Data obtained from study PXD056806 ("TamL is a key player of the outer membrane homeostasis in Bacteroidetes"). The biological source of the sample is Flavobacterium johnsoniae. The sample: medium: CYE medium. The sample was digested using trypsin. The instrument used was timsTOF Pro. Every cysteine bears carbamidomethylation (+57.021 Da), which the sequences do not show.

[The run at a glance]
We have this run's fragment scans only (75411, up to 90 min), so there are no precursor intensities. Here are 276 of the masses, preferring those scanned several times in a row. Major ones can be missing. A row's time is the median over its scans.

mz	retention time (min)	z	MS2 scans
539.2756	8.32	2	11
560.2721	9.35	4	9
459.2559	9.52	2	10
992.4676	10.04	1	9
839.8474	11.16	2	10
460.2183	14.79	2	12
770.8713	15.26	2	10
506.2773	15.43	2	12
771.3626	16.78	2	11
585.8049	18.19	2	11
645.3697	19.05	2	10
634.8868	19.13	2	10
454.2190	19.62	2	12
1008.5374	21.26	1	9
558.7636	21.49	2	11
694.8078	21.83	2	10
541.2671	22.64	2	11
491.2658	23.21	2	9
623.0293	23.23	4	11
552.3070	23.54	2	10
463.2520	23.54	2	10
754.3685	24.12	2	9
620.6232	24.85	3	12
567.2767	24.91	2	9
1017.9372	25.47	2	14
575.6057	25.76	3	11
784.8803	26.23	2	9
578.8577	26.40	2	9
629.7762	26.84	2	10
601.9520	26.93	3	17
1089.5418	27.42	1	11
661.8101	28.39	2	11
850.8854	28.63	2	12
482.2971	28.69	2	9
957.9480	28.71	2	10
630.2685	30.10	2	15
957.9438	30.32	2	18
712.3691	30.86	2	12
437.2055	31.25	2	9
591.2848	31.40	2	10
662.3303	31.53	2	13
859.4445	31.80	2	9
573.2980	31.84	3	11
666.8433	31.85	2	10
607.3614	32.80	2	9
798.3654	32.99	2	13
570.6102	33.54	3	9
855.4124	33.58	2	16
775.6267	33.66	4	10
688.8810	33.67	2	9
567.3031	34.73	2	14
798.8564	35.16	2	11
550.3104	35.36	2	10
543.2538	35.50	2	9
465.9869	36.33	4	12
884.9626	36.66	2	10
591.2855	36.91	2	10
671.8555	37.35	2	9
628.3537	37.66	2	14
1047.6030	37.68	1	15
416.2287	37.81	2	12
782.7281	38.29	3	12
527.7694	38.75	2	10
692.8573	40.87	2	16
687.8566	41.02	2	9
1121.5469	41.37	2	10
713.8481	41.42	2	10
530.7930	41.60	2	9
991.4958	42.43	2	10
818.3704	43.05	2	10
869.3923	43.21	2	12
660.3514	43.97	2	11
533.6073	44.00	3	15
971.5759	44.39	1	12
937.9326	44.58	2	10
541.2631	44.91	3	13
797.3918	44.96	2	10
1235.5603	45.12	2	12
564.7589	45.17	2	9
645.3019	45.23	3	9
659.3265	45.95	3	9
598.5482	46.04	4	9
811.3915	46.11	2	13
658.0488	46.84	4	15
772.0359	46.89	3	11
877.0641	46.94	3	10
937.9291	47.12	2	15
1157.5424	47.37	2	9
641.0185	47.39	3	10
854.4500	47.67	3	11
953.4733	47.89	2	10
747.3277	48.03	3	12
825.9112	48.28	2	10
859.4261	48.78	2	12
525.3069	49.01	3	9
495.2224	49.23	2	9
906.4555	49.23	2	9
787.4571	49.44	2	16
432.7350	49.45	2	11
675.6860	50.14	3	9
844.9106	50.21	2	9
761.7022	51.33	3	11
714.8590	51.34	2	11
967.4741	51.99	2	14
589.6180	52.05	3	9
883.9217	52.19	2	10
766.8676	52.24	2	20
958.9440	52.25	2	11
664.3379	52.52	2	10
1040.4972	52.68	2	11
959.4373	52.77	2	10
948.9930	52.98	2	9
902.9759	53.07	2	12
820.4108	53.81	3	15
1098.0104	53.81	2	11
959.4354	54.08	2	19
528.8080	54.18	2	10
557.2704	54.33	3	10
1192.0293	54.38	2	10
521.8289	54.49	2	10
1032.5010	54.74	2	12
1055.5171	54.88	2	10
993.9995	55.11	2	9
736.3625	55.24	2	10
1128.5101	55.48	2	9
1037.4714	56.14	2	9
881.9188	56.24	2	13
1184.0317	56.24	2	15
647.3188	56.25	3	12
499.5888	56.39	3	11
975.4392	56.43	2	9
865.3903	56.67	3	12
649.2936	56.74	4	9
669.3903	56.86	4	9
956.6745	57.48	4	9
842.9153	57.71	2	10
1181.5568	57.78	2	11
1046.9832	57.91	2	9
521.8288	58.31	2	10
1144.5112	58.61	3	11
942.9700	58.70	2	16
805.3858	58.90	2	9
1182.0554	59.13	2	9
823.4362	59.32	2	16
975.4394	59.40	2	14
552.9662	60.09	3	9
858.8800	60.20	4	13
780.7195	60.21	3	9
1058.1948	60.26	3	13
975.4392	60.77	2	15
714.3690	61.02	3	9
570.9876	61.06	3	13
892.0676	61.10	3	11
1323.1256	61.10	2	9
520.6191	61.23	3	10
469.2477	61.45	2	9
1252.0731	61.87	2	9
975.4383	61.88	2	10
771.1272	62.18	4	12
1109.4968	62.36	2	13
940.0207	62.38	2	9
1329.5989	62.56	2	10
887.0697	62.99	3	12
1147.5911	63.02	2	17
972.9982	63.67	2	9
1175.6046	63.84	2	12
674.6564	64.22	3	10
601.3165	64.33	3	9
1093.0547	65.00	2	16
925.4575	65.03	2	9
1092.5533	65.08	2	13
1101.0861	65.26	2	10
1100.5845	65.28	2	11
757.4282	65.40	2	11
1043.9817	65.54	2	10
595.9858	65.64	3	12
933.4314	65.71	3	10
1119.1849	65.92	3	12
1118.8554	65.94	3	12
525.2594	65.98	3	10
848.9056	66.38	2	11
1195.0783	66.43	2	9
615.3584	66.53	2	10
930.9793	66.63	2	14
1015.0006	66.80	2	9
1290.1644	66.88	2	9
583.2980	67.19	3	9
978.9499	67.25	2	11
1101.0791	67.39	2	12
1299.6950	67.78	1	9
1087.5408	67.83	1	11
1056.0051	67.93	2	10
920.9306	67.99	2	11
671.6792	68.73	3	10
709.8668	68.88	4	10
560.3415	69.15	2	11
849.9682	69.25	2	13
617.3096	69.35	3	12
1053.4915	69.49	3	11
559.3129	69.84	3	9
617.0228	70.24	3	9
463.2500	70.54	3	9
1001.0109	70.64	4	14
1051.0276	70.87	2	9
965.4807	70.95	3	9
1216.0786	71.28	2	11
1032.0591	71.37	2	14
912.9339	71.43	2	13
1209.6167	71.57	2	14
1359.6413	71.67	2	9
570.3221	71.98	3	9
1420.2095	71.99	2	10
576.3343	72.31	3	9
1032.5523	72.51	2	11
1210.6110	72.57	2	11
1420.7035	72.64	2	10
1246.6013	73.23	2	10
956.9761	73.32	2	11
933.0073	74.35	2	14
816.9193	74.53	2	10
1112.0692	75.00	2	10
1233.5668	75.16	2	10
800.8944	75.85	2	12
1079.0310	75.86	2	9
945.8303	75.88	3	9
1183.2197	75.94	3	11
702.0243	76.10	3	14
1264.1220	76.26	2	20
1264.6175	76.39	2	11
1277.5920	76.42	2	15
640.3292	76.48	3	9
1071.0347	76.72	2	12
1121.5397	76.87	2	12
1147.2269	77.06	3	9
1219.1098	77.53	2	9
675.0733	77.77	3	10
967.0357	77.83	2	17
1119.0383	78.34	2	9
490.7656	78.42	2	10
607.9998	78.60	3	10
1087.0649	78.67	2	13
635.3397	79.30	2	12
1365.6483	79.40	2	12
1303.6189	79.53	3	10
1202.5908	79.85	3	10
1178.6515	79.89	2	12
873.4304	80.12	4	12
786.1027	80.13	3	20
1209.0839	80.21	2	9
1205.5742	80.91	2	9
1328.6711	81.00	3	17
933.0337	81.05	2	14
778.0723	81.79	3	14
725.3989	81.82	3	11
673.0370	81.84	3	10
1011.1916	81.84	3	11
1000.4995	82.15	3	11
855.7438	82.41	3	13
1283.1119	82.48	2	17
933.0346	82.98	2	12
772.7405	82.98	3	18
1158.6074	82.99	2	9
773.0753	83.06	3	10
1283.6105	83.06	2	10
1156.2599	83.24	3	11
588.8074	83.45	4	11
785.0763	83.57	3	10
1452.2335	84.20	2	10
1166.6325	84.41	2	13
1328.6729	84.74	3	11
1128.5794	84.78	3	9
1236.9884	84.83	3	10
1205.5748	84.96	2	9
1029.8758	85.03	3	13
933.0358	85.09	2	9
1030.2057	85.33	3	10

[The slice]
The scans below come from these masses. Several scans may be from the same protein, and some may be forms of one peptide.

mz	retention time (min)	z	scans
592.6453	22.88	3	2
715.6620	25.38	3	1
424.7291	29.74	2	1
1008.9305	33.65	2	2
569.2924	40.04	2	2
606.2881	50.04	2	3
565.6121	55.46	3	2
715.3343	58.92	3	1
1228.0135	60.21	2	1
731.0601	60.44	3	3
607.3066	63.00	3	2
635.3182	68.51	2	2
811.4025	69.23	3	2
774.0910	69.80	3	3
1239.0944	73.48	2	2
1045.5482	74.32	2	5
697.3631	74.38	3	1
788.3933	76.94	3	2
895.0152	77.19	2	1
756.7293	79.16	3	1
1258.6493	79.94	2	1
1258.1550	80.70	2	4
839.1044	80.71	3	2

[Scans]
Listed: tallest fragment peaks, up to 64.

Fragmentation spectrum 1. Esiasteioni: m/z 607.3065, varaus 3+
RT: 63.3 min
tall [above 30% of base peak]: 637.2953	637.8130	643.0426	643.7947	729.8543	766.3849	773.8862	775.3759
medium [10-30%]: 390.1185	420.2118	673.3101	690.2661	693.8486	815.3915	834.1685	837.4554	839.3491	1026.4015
Candidate sequences:
- AQAYPQWAEIDGTLTR - 60%
From: Por secretion system C-terminal sorting domain-containing protein (SAMN05444388_11212, A0A1M5TRU0), if the peptide is right
Peak assignments:
- y12²⁺, 693.8486
- y13-H2O²⁺, 766.3849
- y13²⁺, 775.3759

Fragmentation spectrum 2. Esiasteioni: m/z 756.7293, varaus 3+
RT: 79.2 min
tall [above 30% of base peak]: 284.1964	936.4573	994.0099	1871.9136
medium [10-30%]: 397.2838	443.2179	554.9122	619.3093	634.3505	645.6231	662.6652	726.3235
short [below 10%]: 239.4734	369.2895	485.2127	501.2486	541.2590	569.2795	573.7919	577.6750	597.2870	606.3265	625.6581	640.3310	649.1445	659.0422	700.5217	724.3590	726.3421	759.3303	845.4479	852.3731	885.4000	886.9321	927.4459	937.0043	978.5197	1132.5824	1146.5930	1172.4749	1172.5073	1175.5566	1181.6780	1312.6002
Candidate sequences:
- VALIDCVTLWLTNFFVDNK - 50%
From: Adenosylcobinamide kinase (SAMN05444388_10367, A0A1M5KGK6), if the peptide is right
Peak assignments:
- b3, 284.1964
- b4, 397.2838
- y15-H2O²⁺, 927.4459
- y15²⁺, 936.4573
- y15, 1871.9136

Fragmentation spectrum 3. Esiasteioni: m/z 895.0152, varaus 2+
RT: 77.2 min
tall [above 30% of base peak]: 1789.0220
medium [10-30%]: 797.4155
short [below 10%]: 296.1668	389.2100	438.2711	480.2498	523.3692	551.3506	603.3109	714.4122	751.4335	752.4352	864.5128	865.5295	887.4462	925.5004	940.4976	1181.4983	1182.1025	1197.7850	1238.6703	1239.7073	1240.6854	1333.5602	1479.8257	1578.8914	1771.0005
Candidate sequences:
- IPANASDKQYLSIKLK - 60%
From: Rhamnogalacturonan endolyase (SAMN05444388_11292, A0A1M5TYP3), if the peptide is right
Peak assignments:
- b8, 797.4155
- y14, 1578.8914
- p, 1789.0220

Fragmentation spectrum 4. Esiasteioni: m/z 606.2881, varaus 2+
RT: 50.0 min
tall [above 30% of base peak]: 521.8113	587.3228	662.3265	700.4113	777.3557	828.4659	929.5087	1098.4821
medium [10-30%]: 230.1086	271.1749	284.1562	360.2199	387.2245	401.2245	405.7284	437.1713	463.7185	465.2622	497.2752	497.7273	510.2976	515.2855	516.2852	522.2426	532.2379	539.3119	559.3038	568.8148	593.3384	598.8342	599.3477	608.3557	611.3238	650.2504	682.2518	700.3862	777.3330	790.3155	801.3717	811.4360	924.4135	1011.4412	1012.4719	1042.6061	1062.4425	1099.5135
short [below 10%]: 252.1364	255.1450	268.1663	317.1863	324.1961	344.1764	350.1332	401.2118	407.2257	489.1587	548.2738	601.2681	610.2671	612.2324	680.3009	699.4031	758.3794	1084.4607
Candidate sequences:
- ISSFDNFEPR - 99%
From: TonB-dependent receptor, plug (Fjoh_0150, A5FNN2)
Peak assignments:
- y2-NH3, 255.1450
- int SFD, 350.1332
- y3, 401.2118
- b5-H2O, 532.2379
- y4, 548.2738
- y5, 662.3265
- y6, 777.3557
- y7, 924.4135
- y8, 1011.4412
- y9, 1098.4821

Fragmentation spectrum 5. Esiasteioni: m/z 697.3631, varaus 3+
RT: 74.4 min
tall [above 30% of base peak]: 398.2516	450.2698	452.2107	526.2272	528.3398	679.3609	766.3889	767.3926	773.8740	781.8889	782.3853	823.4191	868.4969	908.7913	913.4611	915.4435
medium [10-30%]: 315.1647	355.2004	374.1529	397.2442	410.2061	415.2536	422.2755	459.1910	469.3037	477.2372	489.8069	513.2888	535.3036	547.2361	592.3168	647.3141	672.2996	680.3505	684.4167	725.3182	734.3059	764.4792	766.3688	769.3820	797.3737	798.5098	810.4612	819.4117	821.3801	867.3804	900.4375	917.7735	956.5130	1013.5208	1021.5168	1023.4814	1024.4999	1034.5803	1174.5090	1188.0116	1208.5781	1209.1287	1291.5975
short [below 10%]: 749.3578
Candidate sequences:
- SILTLPGVTNAGEASSGFNVR - 90%
From: TonB-dependent receptor, plug (Fjoh_0150, A5FNN2)
Peak assignments:
- int PGVT, 355.2004
- b4-H2O, 397.2442
- y8-H2O²⁺, 410.2061
- b4, 415.2536
- b5, 528.3398
- y4, 535.3036
- y5, 592.3168
- y6, 679.3609
- y7-NH3, 749.3578
- y7, 766.3889
- y16²⁺, 781.8889
- y16²⁺ isotope, 782.3853
- y8-H2O, 819.4117
- y10, 1023.4814
- y12, 1208.5781
- y13-H2O, 1291.5975

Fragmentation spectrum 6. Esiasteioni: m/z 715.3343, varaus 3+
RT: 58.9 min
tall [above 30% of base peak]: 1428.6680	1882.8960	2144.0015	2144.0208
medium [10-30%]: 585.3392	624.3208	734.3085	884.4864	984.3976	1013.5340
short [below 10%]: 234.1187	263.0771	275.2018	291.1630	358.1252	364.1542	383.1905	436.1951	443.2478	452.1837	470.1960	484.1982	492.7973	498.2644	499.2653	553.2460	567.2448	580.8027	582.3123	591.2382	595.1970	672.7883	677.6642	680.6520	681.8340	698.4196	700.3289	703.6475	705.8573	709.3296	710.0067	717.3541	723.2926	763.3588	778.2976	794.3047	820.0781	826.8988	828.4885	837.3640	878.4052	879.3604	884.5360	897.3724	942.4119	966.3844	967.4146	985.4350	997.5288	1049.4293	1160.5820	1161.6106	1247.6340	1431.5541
Candidate sequences:
- NFKDNDYSFEGELFYKK - 99%
From: TonB-dependent receptor, plug (Fjoh_0150, A5FNN2)
Peak assignments:
- b8-NH3²⁺, 484.1982
- y8-H2O²⁺, 498.2644
- y9²⁺, 580.8027
- y4, 585.3392
- y10²⁺, 624.3208
- y5, 698.4196
- y11²⁺, 705.8573
- p-H2O³⁺, 709.3296
- b6, 734.3085
- y12²⁺, 763.3588
- b7-H2O, 879.3604
- y7, 884.4864
- b7, 897.3724
- b8-H2O, 966.3844
- b8, 984.3976
- y8, 1013.5340
- y9, 1160.5820
- y10, 1247.6340
- y15, 1882.8960
- p, 2144.0015

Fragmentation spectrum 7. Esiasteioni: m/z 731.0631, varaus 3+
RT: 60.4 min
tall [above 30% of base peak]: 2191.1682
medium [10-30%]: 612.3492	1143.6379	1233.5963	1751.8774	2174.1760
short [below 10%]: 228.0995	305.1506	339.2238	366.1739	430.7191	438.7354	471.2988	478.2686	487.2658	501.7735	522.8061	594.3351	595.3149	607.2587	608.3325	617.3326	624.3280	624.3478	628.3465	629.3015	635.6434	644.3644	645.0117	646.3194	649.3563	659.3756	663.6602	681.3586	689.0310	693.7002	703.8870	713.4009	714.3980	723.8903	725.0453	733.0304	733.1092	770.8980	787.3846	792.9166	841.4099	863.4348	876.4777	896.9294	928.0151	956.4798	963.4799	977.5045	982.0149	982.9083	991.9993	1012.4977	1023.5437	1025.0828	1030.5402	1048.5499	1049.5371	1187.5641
Candidate sequences:
- LPLFHHLDVAATYTPRPDK - 90%
From: TonB-dependent receptor, plug (Fjoh_0150, A5FNN2)
Peak assignments:
- y7²⁺, 438.7354
- b4, 471.2988
- b8-H2O²⁺, 478.2686
- b8²⁺, 487.2658
- y5-H2O, 594.3351
- y5, 612.3492
- b12-H2O²⁺, 649.3563
- y6, 713.4009
- y13²⁺, 723.8903
- y8, 977.5045
- y17-H2O²⁺, 982.0149
- y9-H2O, 1030.5402
- y9, 1048.5499
- b10, 1143.6379
- p, 2191.1682

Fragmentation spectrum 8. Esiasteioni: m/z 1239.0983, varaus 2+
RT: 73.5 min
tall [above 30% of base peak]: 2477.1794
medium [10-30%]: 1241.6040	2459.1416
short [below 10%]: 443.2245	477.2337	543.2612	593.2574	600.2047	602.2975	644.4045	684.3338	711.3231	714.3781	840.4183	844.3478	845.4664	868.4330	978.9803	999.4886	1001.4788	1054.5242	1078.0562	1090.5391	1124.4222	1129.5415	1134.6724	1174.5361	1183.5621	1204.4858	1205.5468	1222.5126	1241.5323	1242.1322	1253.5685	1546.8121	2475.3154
Candidate sequences:
- GSQTNLLGNNPSQDLINSFSNEK - 60%
From: Acetyl esterase/lipase (SAMN05444388_10722, A0A1M5QG71), if the peptide is right
Peak assignments:
- y4, 477.2337
- y6, 711.3231
- b7, 714.3781
- b9-NH3, 868.4330
- b10, 999.4886
- b12, 1183.5621
- p, 2477.1794

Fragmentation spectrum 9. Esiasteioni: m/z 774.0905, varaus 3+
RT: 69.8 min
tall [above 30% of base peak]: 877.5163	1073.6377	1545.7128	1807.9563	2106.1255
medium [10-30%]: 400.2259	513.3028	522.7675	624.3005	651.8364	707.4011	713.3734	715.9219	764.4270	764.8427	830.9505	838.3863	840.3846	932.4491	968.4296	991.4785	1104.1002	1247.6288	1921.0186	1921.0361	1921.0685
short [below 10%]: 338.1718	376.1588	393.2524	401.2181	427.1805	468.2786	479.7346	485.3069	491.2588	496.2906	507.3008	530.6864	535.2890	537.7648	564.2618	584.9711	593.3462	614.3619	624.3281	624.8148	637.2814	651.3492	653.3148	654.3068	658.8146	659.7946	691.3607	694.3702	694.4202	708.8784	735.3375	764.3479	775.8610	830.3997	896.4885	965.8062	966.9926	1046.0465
Candidate sequences:
- LTGQIFDDTKQPVIGANVYIK - 99%
From: TonB-dependent receptor, plug (Fjoh_0150, A5FNN2)
Peak assignments:
- b4, 400.2259
- a5, 485.3069
- b5, 513.3028
- b11²⁺, 624.3281
- y6, 707.4011
- b13-H2O²⁺, 713.3734
- y13²⁺, 715.9219
- y7, 764.4270
- y15²⁺, 830.9505
- y8, 877.5163
- b9, 991.4785
- y10, 1073.6377
- y20²⁺, 1104.1002
- b11, 1247.6288
- y16, 1807.9563
- y17, 1921.0361
- y19, 2106.1255

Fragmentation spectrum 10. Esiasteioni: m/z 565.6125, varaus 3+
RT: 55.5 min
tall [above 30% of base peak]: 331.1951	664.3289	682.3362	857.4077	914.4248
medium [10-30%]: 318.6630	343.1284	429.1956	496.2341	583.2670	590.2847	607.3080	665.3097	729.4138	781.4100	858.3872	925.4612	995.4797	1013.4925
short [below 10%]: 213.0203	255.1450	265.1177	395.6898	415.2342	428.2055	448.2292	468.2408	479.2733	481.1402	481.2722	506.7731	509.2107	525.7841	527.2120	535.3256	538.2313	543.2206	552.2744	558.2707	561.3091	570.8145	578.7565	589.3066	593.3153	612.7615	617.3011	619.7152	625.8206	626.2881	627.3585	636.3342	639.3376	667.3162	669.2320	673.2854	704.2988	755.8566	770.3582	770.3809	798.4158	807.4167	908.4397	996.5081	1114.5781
Candidate sequences:
- MHNLSVVGSYEFSPK - 99%
From: TonB-dependent receptor, plug (Fjoh_0150, A5FNN2)
Peak assignments:
- y3, 331.1951
- a4, 468.2408
- b4, 496.2341
- int SYEF, 527.2120
- b5, 583.2670
- y5-H2O, 589.3066
- y5-NH3, 590.2847
- y5, 607.3080
- b6-H2O, 664.3289
- b6-NH3, 665.3097
- b6, 682.3362
- y6, 770.3809
- b7, 781.4100
- y7, 857.4077
- b9-NH3, 908.4397
- y8, 914.4248
- b9, 925.4612
- y9-H2O, 995.4797
- y9, 1013.4925

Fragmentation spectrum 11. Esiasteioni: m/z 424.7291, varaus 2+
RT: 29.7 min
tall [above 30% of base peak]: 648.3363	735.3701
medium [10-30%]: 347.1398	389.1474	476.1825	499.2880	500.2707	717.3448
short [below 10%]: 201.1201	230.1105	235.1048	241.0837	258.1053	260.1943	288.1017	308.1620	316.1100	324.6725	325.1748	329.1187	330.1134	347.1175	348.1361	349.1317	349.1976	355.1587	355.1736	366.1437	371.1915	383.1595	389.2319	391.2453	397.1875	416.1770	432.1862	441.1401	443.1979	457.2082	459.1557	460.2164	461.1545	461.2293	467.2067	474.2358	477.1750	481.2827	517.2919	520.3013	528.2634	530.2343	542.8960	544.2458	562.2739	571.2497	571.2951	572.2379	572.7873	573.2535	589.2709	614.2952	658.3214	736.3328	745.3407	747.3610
Candidate sequences:
- LSMQEIK - 98%
From: TonB-dependent receptor, plug (Fjoh_0150, A5FNN2)
Peak assignments:
- b2, 201.1201
- int QE-CO, 230.1105
- int QE, 258.1053
- y2, 260.1943
- y5²⁺, 324.6725
- int QEI, 371.1915
- int MQE, 389.1474
- y3, 389.2319
- b4-NH3, 443.1979
- b4, 460.2164
- y4-H2O, 499.2880
- y4-NH3, 500.2707
- y4, 517.2919
- b5-H2O, 571.2497
- b5-NH3, 572.2379
- b5, 589.2709
- y5, 648.3363
- y6-H2O, 717.3448
- y6, 735.3701

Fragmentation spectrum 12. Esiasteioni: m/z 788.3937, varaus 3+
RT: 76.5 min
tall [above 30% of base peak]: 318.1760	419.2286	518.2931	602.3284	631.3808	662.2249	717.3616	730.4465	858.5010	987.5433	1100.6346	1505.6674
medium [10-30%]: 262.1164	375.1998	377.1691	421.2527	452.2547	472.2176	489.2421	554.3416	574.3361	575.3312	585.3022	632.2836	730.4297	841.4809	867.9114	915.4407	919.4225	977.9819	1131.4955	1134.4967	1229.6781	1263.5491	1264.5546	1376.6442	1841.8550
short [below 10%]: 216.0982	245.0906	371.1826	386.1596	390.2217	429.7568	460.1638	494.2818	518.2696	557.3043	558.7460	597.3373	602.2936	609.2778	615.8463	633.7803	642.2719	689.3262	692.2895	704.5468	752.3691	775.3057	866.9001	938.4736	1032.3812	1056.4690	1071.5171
Candidate sequences:
- INFNIDSDSQELEQVIVTGNK - 99%
From: TonB-dependent receptor, plug (Fjoh_0150, A5FNN2)
Peak assignments:
- int SQ, 216.0982
- int NF, 262.1164
- y3, 318.1760
- b3, 375.1998
- y4, 419.2286
- y8²⁺, 429.7568
- b4-NH3, 472.2176
- b4, 489.2421
- y9²⁺, 494.2818
- y5, 518.2931
- a5, 574.3361
- b5-NH3, 585.3022
- b5, 602.3284
- y6, 631.3808
- b6, 717.3616
- y7, 730.4465
- y8-NH3, 841.4809
- y8, 858.5010
- b8, 919.4225
- y9, 987.5433
- y10, 1100.6346
- b10, 1134.4967
- y11, 1229.6781
- b11, 1263.5491
- b11 isotope, 1264.5546
- b12, 1376.6442
- b13, 1505.6674

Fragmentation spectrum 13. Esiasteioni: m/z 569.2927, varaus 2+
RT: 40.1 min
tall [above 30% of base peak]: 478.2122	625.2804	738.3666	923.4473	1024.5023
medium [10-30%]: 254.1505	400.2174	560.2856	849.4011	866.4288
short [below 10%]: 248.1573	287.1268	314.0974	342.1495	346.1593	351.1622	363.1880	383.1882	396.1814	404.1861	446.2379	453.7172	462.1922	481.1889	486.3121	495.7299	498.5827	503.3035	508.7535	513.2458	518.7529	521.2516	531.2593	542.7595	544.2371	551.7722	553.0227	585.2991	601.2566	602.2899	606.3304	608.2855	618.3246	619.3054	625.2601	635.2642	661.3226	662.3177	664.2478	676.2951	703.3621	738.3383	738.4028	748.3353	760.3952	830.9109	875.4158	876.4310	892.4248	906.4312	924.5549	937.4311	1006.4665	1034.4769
Relative to scan 9, this peptide measures about 1182.68 Da lighter. The peaks in common include scan 9's b4. Shifted by that mass: scan 9's y16 to 625.2804 (y5 here), y17 to 738.3666 (y6 here), y19 to 923.4473 (y8 here).
Candidate sequences:
- LTGQIFDDTK - 99%
From: TonB-dependent receptor, plug (Fjoh_0150, A5FNN2)
Peak assignments:
- y2, 248.1573
- b3-H2O, 254.1505
- y3-NH3, 346.1593
- y3, 363.1880
- b4-NH3, 383.1882
- b4, 400.2174
- int GQIF, 446.2379
- y8-NH3²⁺, 453.7172
- y4, 478.2122
- p-H2O²⁺, 560.2856
- y5, 625.2804
- y6, 738.3666
- y7-NH3, 849.4011
- y7, 866.4288
- y8-NH3, 906.4312
- y8, 923.4473
- y9-H2O, 1006.4665
- y9, 1024.5023

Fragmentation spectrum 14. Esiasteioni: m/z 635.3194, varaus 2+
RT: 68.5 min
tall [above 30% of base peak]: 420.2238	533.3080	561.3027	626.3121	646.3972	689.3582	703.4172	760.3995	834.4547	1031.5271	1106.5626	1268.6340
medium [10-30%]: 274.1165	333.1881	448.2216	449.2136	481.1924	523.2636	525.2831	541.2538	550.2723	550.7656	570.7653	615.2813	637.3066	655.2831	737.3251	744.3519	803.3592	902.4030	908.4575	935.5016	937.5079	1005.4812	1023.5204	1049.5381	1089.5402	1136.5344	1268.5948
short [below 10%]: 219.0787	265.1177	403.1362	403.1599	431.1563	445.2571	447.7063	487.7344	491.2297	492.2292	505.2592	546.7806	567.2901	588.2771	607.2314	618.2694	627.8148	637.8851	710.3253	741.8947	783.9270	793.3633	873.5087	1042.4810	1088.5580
Candidate sequences:
- YGNTMGILSWK - 99%
From: TonB-dependent receptor, plug (Fjoh_0150, A5FNN2)
Peak assignments:
- int SW, 274.1165
- y2, 333.1881
- y3, 420.2238
- y9²⁺, 525.2831
- y4, 533.3080
- p-H2O²⁺, 626.3121
- y5, 646.3972
- y6, 703.4172
- b7, 737.3251
- y7, 834.4547
- y8, 935.5016
- y9-H2O, 1031.5271
- y9, 1049.5381
- y10-H2O, 1088.5580
- y10-NH3, 1089.5402
- y10, 1106.5626

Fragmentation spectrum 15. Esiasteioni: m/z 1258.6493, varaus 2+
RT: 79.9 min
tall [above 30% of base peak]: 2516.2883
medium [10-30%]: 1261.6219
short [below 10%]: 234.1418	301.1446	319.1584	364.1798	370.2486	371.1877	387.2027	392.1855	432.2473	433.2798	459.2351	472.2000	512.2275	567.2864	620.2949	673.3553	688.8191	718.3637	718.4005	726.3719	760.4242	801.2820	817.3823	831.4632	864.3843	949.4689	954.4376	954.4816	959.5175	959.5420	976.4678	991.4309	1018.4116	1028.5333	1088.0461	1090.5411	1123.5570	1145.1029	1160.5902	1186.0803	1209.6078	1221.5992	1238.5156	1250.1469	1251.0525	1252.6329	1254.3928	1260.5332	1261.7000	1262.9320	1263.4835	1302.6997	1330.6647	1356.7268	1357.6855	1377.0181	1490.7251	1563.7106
Candidate sequences:
- IDYIDGADILANNNIEQVILN[+0.9840]GK - 25%
From: TonB-dependent receptor, plug (Fjoh_0150, A5FNN2), if the peptide is right
Peak assignments:
- y3, 319.1584
- b3, 392.1855
- y4, 432.2473
- b5, 620.2949
- b9, 976.4678
- b11, 1160.5902
- p-NH3²⁺, 1250.1469
- y12, 1356.7268
- p, 2516.2883

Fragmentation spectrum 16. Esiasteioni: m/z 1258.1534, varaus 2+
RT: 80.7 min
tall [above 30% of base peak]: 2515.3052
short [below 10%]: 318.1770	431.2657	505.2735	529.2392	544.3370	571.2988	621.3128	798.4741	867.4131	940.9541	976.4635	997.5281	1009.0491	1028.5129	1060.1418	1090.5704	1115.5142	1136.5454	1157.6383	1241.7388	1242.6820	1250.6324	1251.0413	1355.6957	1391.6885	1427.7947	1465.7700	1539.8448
Candidate sequences:
- IDYIDGADILANNNIEQVILNGK - 60%
From: TonB-dependent receptor, plug (Fjoh_0150, A5FNN2), if the peptide is right
Peak assignments:
- y3, 318.1770
- y4, 431.2657
- b4, 505.2735
- y5, 544.3370
- b9, 976.4635
- y19-NH3²⁺, 997.5281
- y14, 1539.8448
- p, 2515.3052

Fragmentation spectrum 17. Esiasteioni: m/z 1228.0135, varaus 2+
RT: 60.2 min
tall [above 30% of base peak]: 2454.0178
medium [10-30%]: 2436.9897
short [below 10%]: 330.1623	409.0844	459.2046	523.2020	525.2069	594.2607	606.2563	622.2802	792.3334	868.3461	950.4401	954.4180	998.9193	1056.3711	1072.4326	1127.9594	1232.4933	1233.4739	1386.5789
Candidate sequences: unidentified

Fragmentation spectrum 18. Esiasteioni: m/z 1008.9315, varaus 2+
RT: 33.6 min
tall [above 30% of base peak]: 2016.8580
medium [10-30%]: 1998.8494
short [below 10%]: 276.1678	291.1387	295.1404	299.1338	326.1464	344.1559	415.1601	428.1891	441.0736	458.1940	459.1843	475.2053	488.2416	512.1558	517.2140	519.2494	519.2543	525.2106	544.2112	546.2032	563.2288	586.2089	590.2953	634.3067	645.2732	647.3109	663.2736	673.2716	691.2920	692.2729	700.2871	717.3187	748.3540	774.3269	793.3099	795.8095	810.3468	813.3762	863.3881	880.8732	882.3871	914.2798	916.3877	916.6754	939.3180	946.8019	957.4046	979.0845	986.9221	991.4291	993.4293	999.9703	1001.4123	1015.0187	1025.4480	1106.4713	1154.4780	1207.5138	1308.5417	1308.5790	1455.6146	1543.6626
Candidate sequences:
- NAASMSFTTNEDTGANETR - 99%
From: TonB-dependent receptor, plug (Fjoh_0150, A5FNN2)
Peak assignments:
- y2, 276.1678
- b4-H2O, 326.1464
- b4, 344.1559
- b5, 475.2053
- y4, 519.2543
- b6-H2O, 544.2112
- y5, 590.2953
- y6, 647.3109
- b7-H2O, 691.2920
- b7-NH3, 692.2729
- y7, 748.3540
- b8-NH3, 793.3099
- b8, 810.3468
- y8, 863.3881
- y16²⁺, 880.8732
- y17²⁺, 916.3877
- b10, 1025.4480
- y10, 1106.4713
- b11, 1154.4780
- y11, 1207.5138
- y12, 1308.5790
- y13, 1455.6146
- p, 2016.8580

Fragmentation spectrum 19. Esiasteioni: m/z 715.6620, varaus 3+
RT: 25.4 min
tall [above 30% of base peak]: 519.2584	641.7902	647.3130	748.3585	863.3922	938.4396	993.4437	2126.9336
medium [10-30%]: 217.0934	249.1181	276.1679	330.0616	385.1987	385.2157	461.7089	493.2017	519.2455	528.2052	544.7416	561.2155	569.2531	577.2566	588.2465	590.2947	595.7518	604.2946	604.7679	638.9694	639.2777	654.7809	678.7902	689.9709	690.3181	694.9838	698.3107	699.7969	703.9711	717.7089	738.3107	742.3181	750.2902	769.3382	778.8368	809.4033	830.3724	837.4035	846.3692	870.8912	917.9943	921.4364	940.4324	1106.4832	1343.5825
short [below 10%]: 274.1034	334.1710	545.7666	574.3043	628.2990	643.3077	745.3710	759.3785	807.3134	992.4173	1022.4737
Compared with scan 18, this peptide measures about 128.12 Da heavier. Shared peaks include that scan's y2, y4, y5, y6, y7, y8 and y10.
Candidate sequences:
- KNAASMSFTTNEDTGANETR - 90%
From: TonB-dependent receptor, plug (Fjoh_0150, A5FNN2)
Peak assignments:
- int DTG, 274.1034
- y2, 276.1679
- b4, 385.2157
- y4, 519.2584
- y10-H2O²⁺, 544.7416
- y5, 590.2947
- y11-NH3²⁺, 595.7518
- b12²⁺, 641.7902
- y6, 647.3130
- y12²⁺, 654.7809
- b7, 690.3181
- y7, 748.3585
- b15-H2O²⁺, 769.3382
- a8, 809.4033
- b8, 837.4035
- y8-NH3, 846.3692
- y8, 863.3922
- b17²⁺, 870.8912
- b9, 938.4396
- y9, 992.4173
- b10-NH3, 1022.4737
- y10, 1106.4832

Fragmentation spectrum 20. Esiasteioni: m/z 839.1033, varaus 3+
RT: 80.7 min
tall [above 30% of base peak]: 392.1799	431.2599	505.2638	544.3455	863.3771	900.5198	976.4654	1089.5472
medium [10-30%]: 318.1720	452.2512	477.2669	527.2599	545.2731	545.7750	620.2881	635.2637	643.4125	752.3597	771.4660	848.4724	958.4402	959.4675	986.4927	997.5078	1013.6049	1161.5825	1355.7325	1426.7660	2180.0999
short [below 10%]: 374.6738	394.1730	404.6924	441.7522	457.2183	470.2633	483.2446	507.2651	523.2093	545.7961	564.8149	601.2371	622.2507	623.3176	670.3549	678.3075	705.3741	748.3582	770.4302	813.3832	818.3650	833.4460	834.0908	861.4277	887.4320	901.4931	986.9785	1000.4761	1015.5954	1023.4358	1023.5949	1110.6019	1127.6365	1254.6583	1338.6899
Candidate sequences:
- IDYIDGADILANNNIEQVILNGK - 99%
From: TonB-dependent receptor, plug (Fjoh_0150, A5FNN2)
Peak assignments:
- y3, 318.1720
- b3, 392.1799
- y4, 431.2599
- y8-H2O²⁺, 441.7522
- int IEQV, 470.2633
- a4, 477.2669
- b4, 505.2638
- y5, 544.3455
- b5, 620.2881
- y6, 643.4125
- y13-NH3²⁺, 705.3741
- b7, 748.3582
- y14²⁺, 770.4302
- y7, 771.4660
- p-NH3³⁺, 833.4460
- b8, 863.3771
- y8, 900.5198
- b9-H2O, 958.4402
- b9, 976.4654
- y19-NH3²⁺, 997.5078
- y9, 1013.6049
- b10, 1089.5472
- y10-NH3, 1110.6019
- y10, 1127.6365
- y12-NH3, 1338.6899
- y12, 1355.7325
- y13, 1426.7660
- b20-H2O, 2180.0999

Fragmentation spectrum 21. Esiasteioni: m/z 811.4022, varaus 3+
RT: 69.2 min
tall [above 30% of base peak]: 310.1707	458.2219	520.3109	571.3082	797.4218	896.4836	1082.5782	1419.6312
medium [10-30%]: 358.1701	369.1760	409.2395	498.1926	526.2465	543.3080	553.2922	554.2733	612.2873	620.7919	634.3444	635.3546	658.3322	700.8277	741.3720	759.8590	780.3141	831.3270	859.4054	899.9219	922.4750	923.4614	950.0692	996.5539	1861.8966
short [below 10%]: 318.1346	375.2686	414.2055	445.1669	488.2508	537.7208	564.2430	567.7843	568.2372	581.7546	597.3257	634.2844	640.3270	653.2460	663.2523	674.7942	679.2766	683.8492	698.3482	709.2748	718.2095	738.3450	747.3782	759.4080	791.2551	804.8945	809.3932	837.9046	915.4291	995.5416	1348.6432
Candidate sequences:
- LGSEAISTYENGQSVVYNPLYK - 90%
From: TonB-dependent receptor, plug (Fjoh_0150, A5FNN2)
Peak assignments:
- y2, 310.1707
- b4-H2O, 369.1760
- b5, 458.2219
- int YNPL, 488.2508
- y4, 520.3109
- a6, 543.3080
- b6-H2O, 553.2922
- b6, 571.3082
- y5, 634.3444
- b7-H2O, 640.3270
- b7, 658.3322
- b8-H2O, 741.3720
- y13-NH3²⁺, 747.3782
- y6, 797.4218
- y7, 896.4836
- y8, 995.5416
- y9, 1082.5782
- b14-H2O, 1419.6312
- y16, 1861.8966

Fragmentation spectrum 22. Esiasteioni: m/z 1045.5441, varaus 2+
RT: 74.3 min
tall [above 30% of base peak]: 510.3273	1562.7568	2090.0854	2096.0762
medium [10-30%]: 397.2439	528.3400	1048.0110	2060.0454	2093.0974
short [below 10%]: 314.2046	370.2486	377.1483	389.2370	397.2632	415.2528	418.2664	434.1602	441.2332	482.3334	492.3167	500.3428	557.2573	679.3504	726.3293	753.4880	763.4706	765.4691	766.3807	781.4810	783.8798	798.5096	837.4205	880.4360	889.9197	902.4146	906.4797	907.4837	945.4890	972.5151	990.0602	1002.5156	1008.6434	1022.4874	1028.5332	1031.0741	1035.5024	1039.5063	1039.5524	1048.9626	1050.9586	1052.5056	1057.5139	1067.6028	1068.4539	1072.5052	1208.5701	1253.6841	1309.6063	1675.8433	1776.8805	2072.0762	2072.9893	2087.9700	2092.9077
The same neutral mass as scan 5, in a different charge state and at about the same time. Shared peaks include that scan's b4, b5, y6, y7 and y12.
Candidate sequences:
- SILTLPGVTNAGEASSGFNVR - 99%
From: TonB-dependent receptor, plug (Fjoh_0150, A5FNN2)
Peak assignments:
- b3, 314.2046
- b4-H2O, 397.2439
- b4, 415.2528
- a5, 500.3428
- b5-H2O, 510.3273
- b5, 528.3400
- y6, 679.3504
- a8, 753.4880
- b8-H2O, 763.4706
- y7, 766.3807
- b8, 781.4810
- y8, 837.4205
- y18-NH3²⁺, 880.4360
- y19²⁺, 945.4890
- b11, 1067.6028
- y12, 1208.5701
- b13, 1253.6841
- y13, 1309.6063
- y16, 1562.7568
- y17, 1675.8433
- y18, 1776.8805
- p, 2090.0854

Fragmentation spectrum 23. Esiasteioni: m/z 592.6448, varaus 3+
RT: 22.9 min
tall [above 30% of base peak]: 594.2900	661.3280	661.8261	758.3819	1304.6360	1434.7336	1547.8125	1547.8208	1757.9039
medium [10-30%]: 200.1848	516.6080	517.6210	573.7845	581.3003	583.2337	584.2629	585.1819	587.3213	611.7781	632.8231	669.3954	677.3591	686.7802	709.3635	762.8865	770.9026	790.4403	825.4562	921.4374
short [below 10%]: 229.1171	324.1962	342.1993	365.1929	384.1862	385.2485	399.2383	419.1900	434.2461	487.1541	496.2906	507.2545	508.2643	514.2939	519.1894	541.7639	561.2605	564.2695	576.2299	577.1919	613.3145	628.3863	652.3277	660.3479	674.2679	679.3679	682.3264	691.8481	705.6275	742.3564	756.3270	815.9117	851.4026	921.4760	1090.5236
Candidate sequences:
- EVLLGTNKYPNKEDR - 99%
From: Methylmalonyl-CoA mutase-like protein (Fjoh_0013, A5FP20)
Peak assignments:
- b2, 229.1171
- b3-H2O, 324.1962
- b3, 342.1993
- y3, 419.1900
- int TNKY, 507.2545
- y13³⁺, 516.6080
- y9-NH3²⁺, 573.7845
- y10²⁺, 632.8231
- y11-H2O²⁺, 652.3277
- y5, 661.3280
- b12²⁺, 679.3679
- y12-NH3²⁺, 709.3635
- y6, 758.3819
- y7, 921.4374
- y11-NH3, 1304.6360
- y12, 1434.7336
- y13, 1547.8208

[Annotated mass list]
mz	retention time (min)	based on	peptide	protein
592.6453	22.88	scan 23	EVLLGTNKYPNKEDR	Methylmalonyl-CoA mutase-like protein (A5FP20)
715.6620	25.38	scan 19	KNAASMSFTTNEDTGANETR	TonB-dependent receptor, plug (A5FNN2)
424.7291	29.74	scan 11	LSMQEIK	TonB-dependent receptor, plug (A5FNN2)
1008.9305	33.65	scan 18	NAASMSFTTNEDTGANETR	TonB-dependent receptor, plug (A5FNN2)
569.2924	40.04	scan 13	LTGQIFDDTK	TonB-dependent receptor, plug (A5FNN2)
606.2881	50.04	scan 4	ISSFDNFEPR	TonB-dependent receptor, plug (A5FNN2)
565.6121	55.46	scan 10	MHNLSVVGSYEFSPK	TonB-dependent receptor, plug (A5FNN2)
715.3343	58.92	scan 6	NFKDNDYSFEGELFYKK	TonB-dependent receptor, plug (A5FNN2)
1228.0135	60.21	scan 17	unknown	-
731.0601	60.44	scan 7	LPLFHHLDVAATYTPRPDK	TonB-dependent receptor, plug (A5FNN2)
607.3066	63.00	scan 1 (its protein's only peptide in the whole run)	AQAYPQWAEIDGTLTR (uncertain)	Por secretion system C-terminal sorting domain-containing protein (A0A1M5TRU0), if the peptide is right (rests on one peptide)
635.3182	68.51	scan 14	YGNTMGILSWK	TonB-dependent receptor, plug (A5FNN2)
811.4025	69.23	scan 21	LGSEAISTYENGQSVVYNPLYK	TonB-dependent receptor, plug (A5FNN2)
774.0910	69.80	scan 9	LTGQIFDDTKQPVIGANVYIK	TonB-dependent receptor, plug (A5FNN2)
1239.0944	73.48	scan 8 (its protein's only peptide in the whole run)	GSQTNLLGNNPSQDLINSFSNEK (uncertain)	Acetyl esterase/lipase (A0A1M5QG71), if the peptide is right (rests on one peptide)
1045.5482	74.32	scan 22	SILTLPGVTNAGEASSGFNVR	TonB-dependent receptor, plug (A5FNN2)
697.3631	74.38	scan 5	SILTLPGVTNAGEASSGFNVR	TonB-dependent receptor, plug (A5FNN2)
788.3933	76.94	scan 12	INFNIDSDSQELEQVIVTGNK	TonB-dependent receptor, plug (A5FNN2)
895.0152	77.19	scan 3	IPANASDKQYLSIKLK (uncertain)	Rhamnogalacturonan endolyase (A0A1M5TYP3), if the peptide is right
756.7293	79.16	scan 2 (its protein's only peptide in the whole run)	VALIDCVTLWLTNFFVDNK (uncertain)	Adenosylcobinamide kinase (A0A1M5KGK6), if the peptide is right (rests on one peptide)
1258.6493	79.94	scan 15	IDYIDGADILANNNIEQVILN[+0.9840]GK (only a guess)	TonB-dependent receptor, plug (A5FNN2), if the peptide is right
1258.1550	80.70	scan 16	IDYIDGADILANNNIEQVILNGK (uncertain)	TonB-dependent receptor, plug (A5FNN2), if the peptide is right
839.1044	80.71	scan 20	IDYIDGADILANNNIEQVILNGK	TonB-dependent receptor, plug (A5FNN2)

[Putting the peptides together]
- Scans 4, 5, 6, 7, 9, 10, 11, 12, 13, 14, 18, 19, 20, 21 and 22: 14 peptides of TonB-dependent receptor, plug (Fjoh_0150, A5FNN2). These scans cover residues 110-130, 177-197, 211-217, 231-251, 407-417, 537-558, 577-586, 647-663, 668-690, 745-759, 799-817 and 836-855 of its 872 residues. Scans 15 and 16 may belong here too.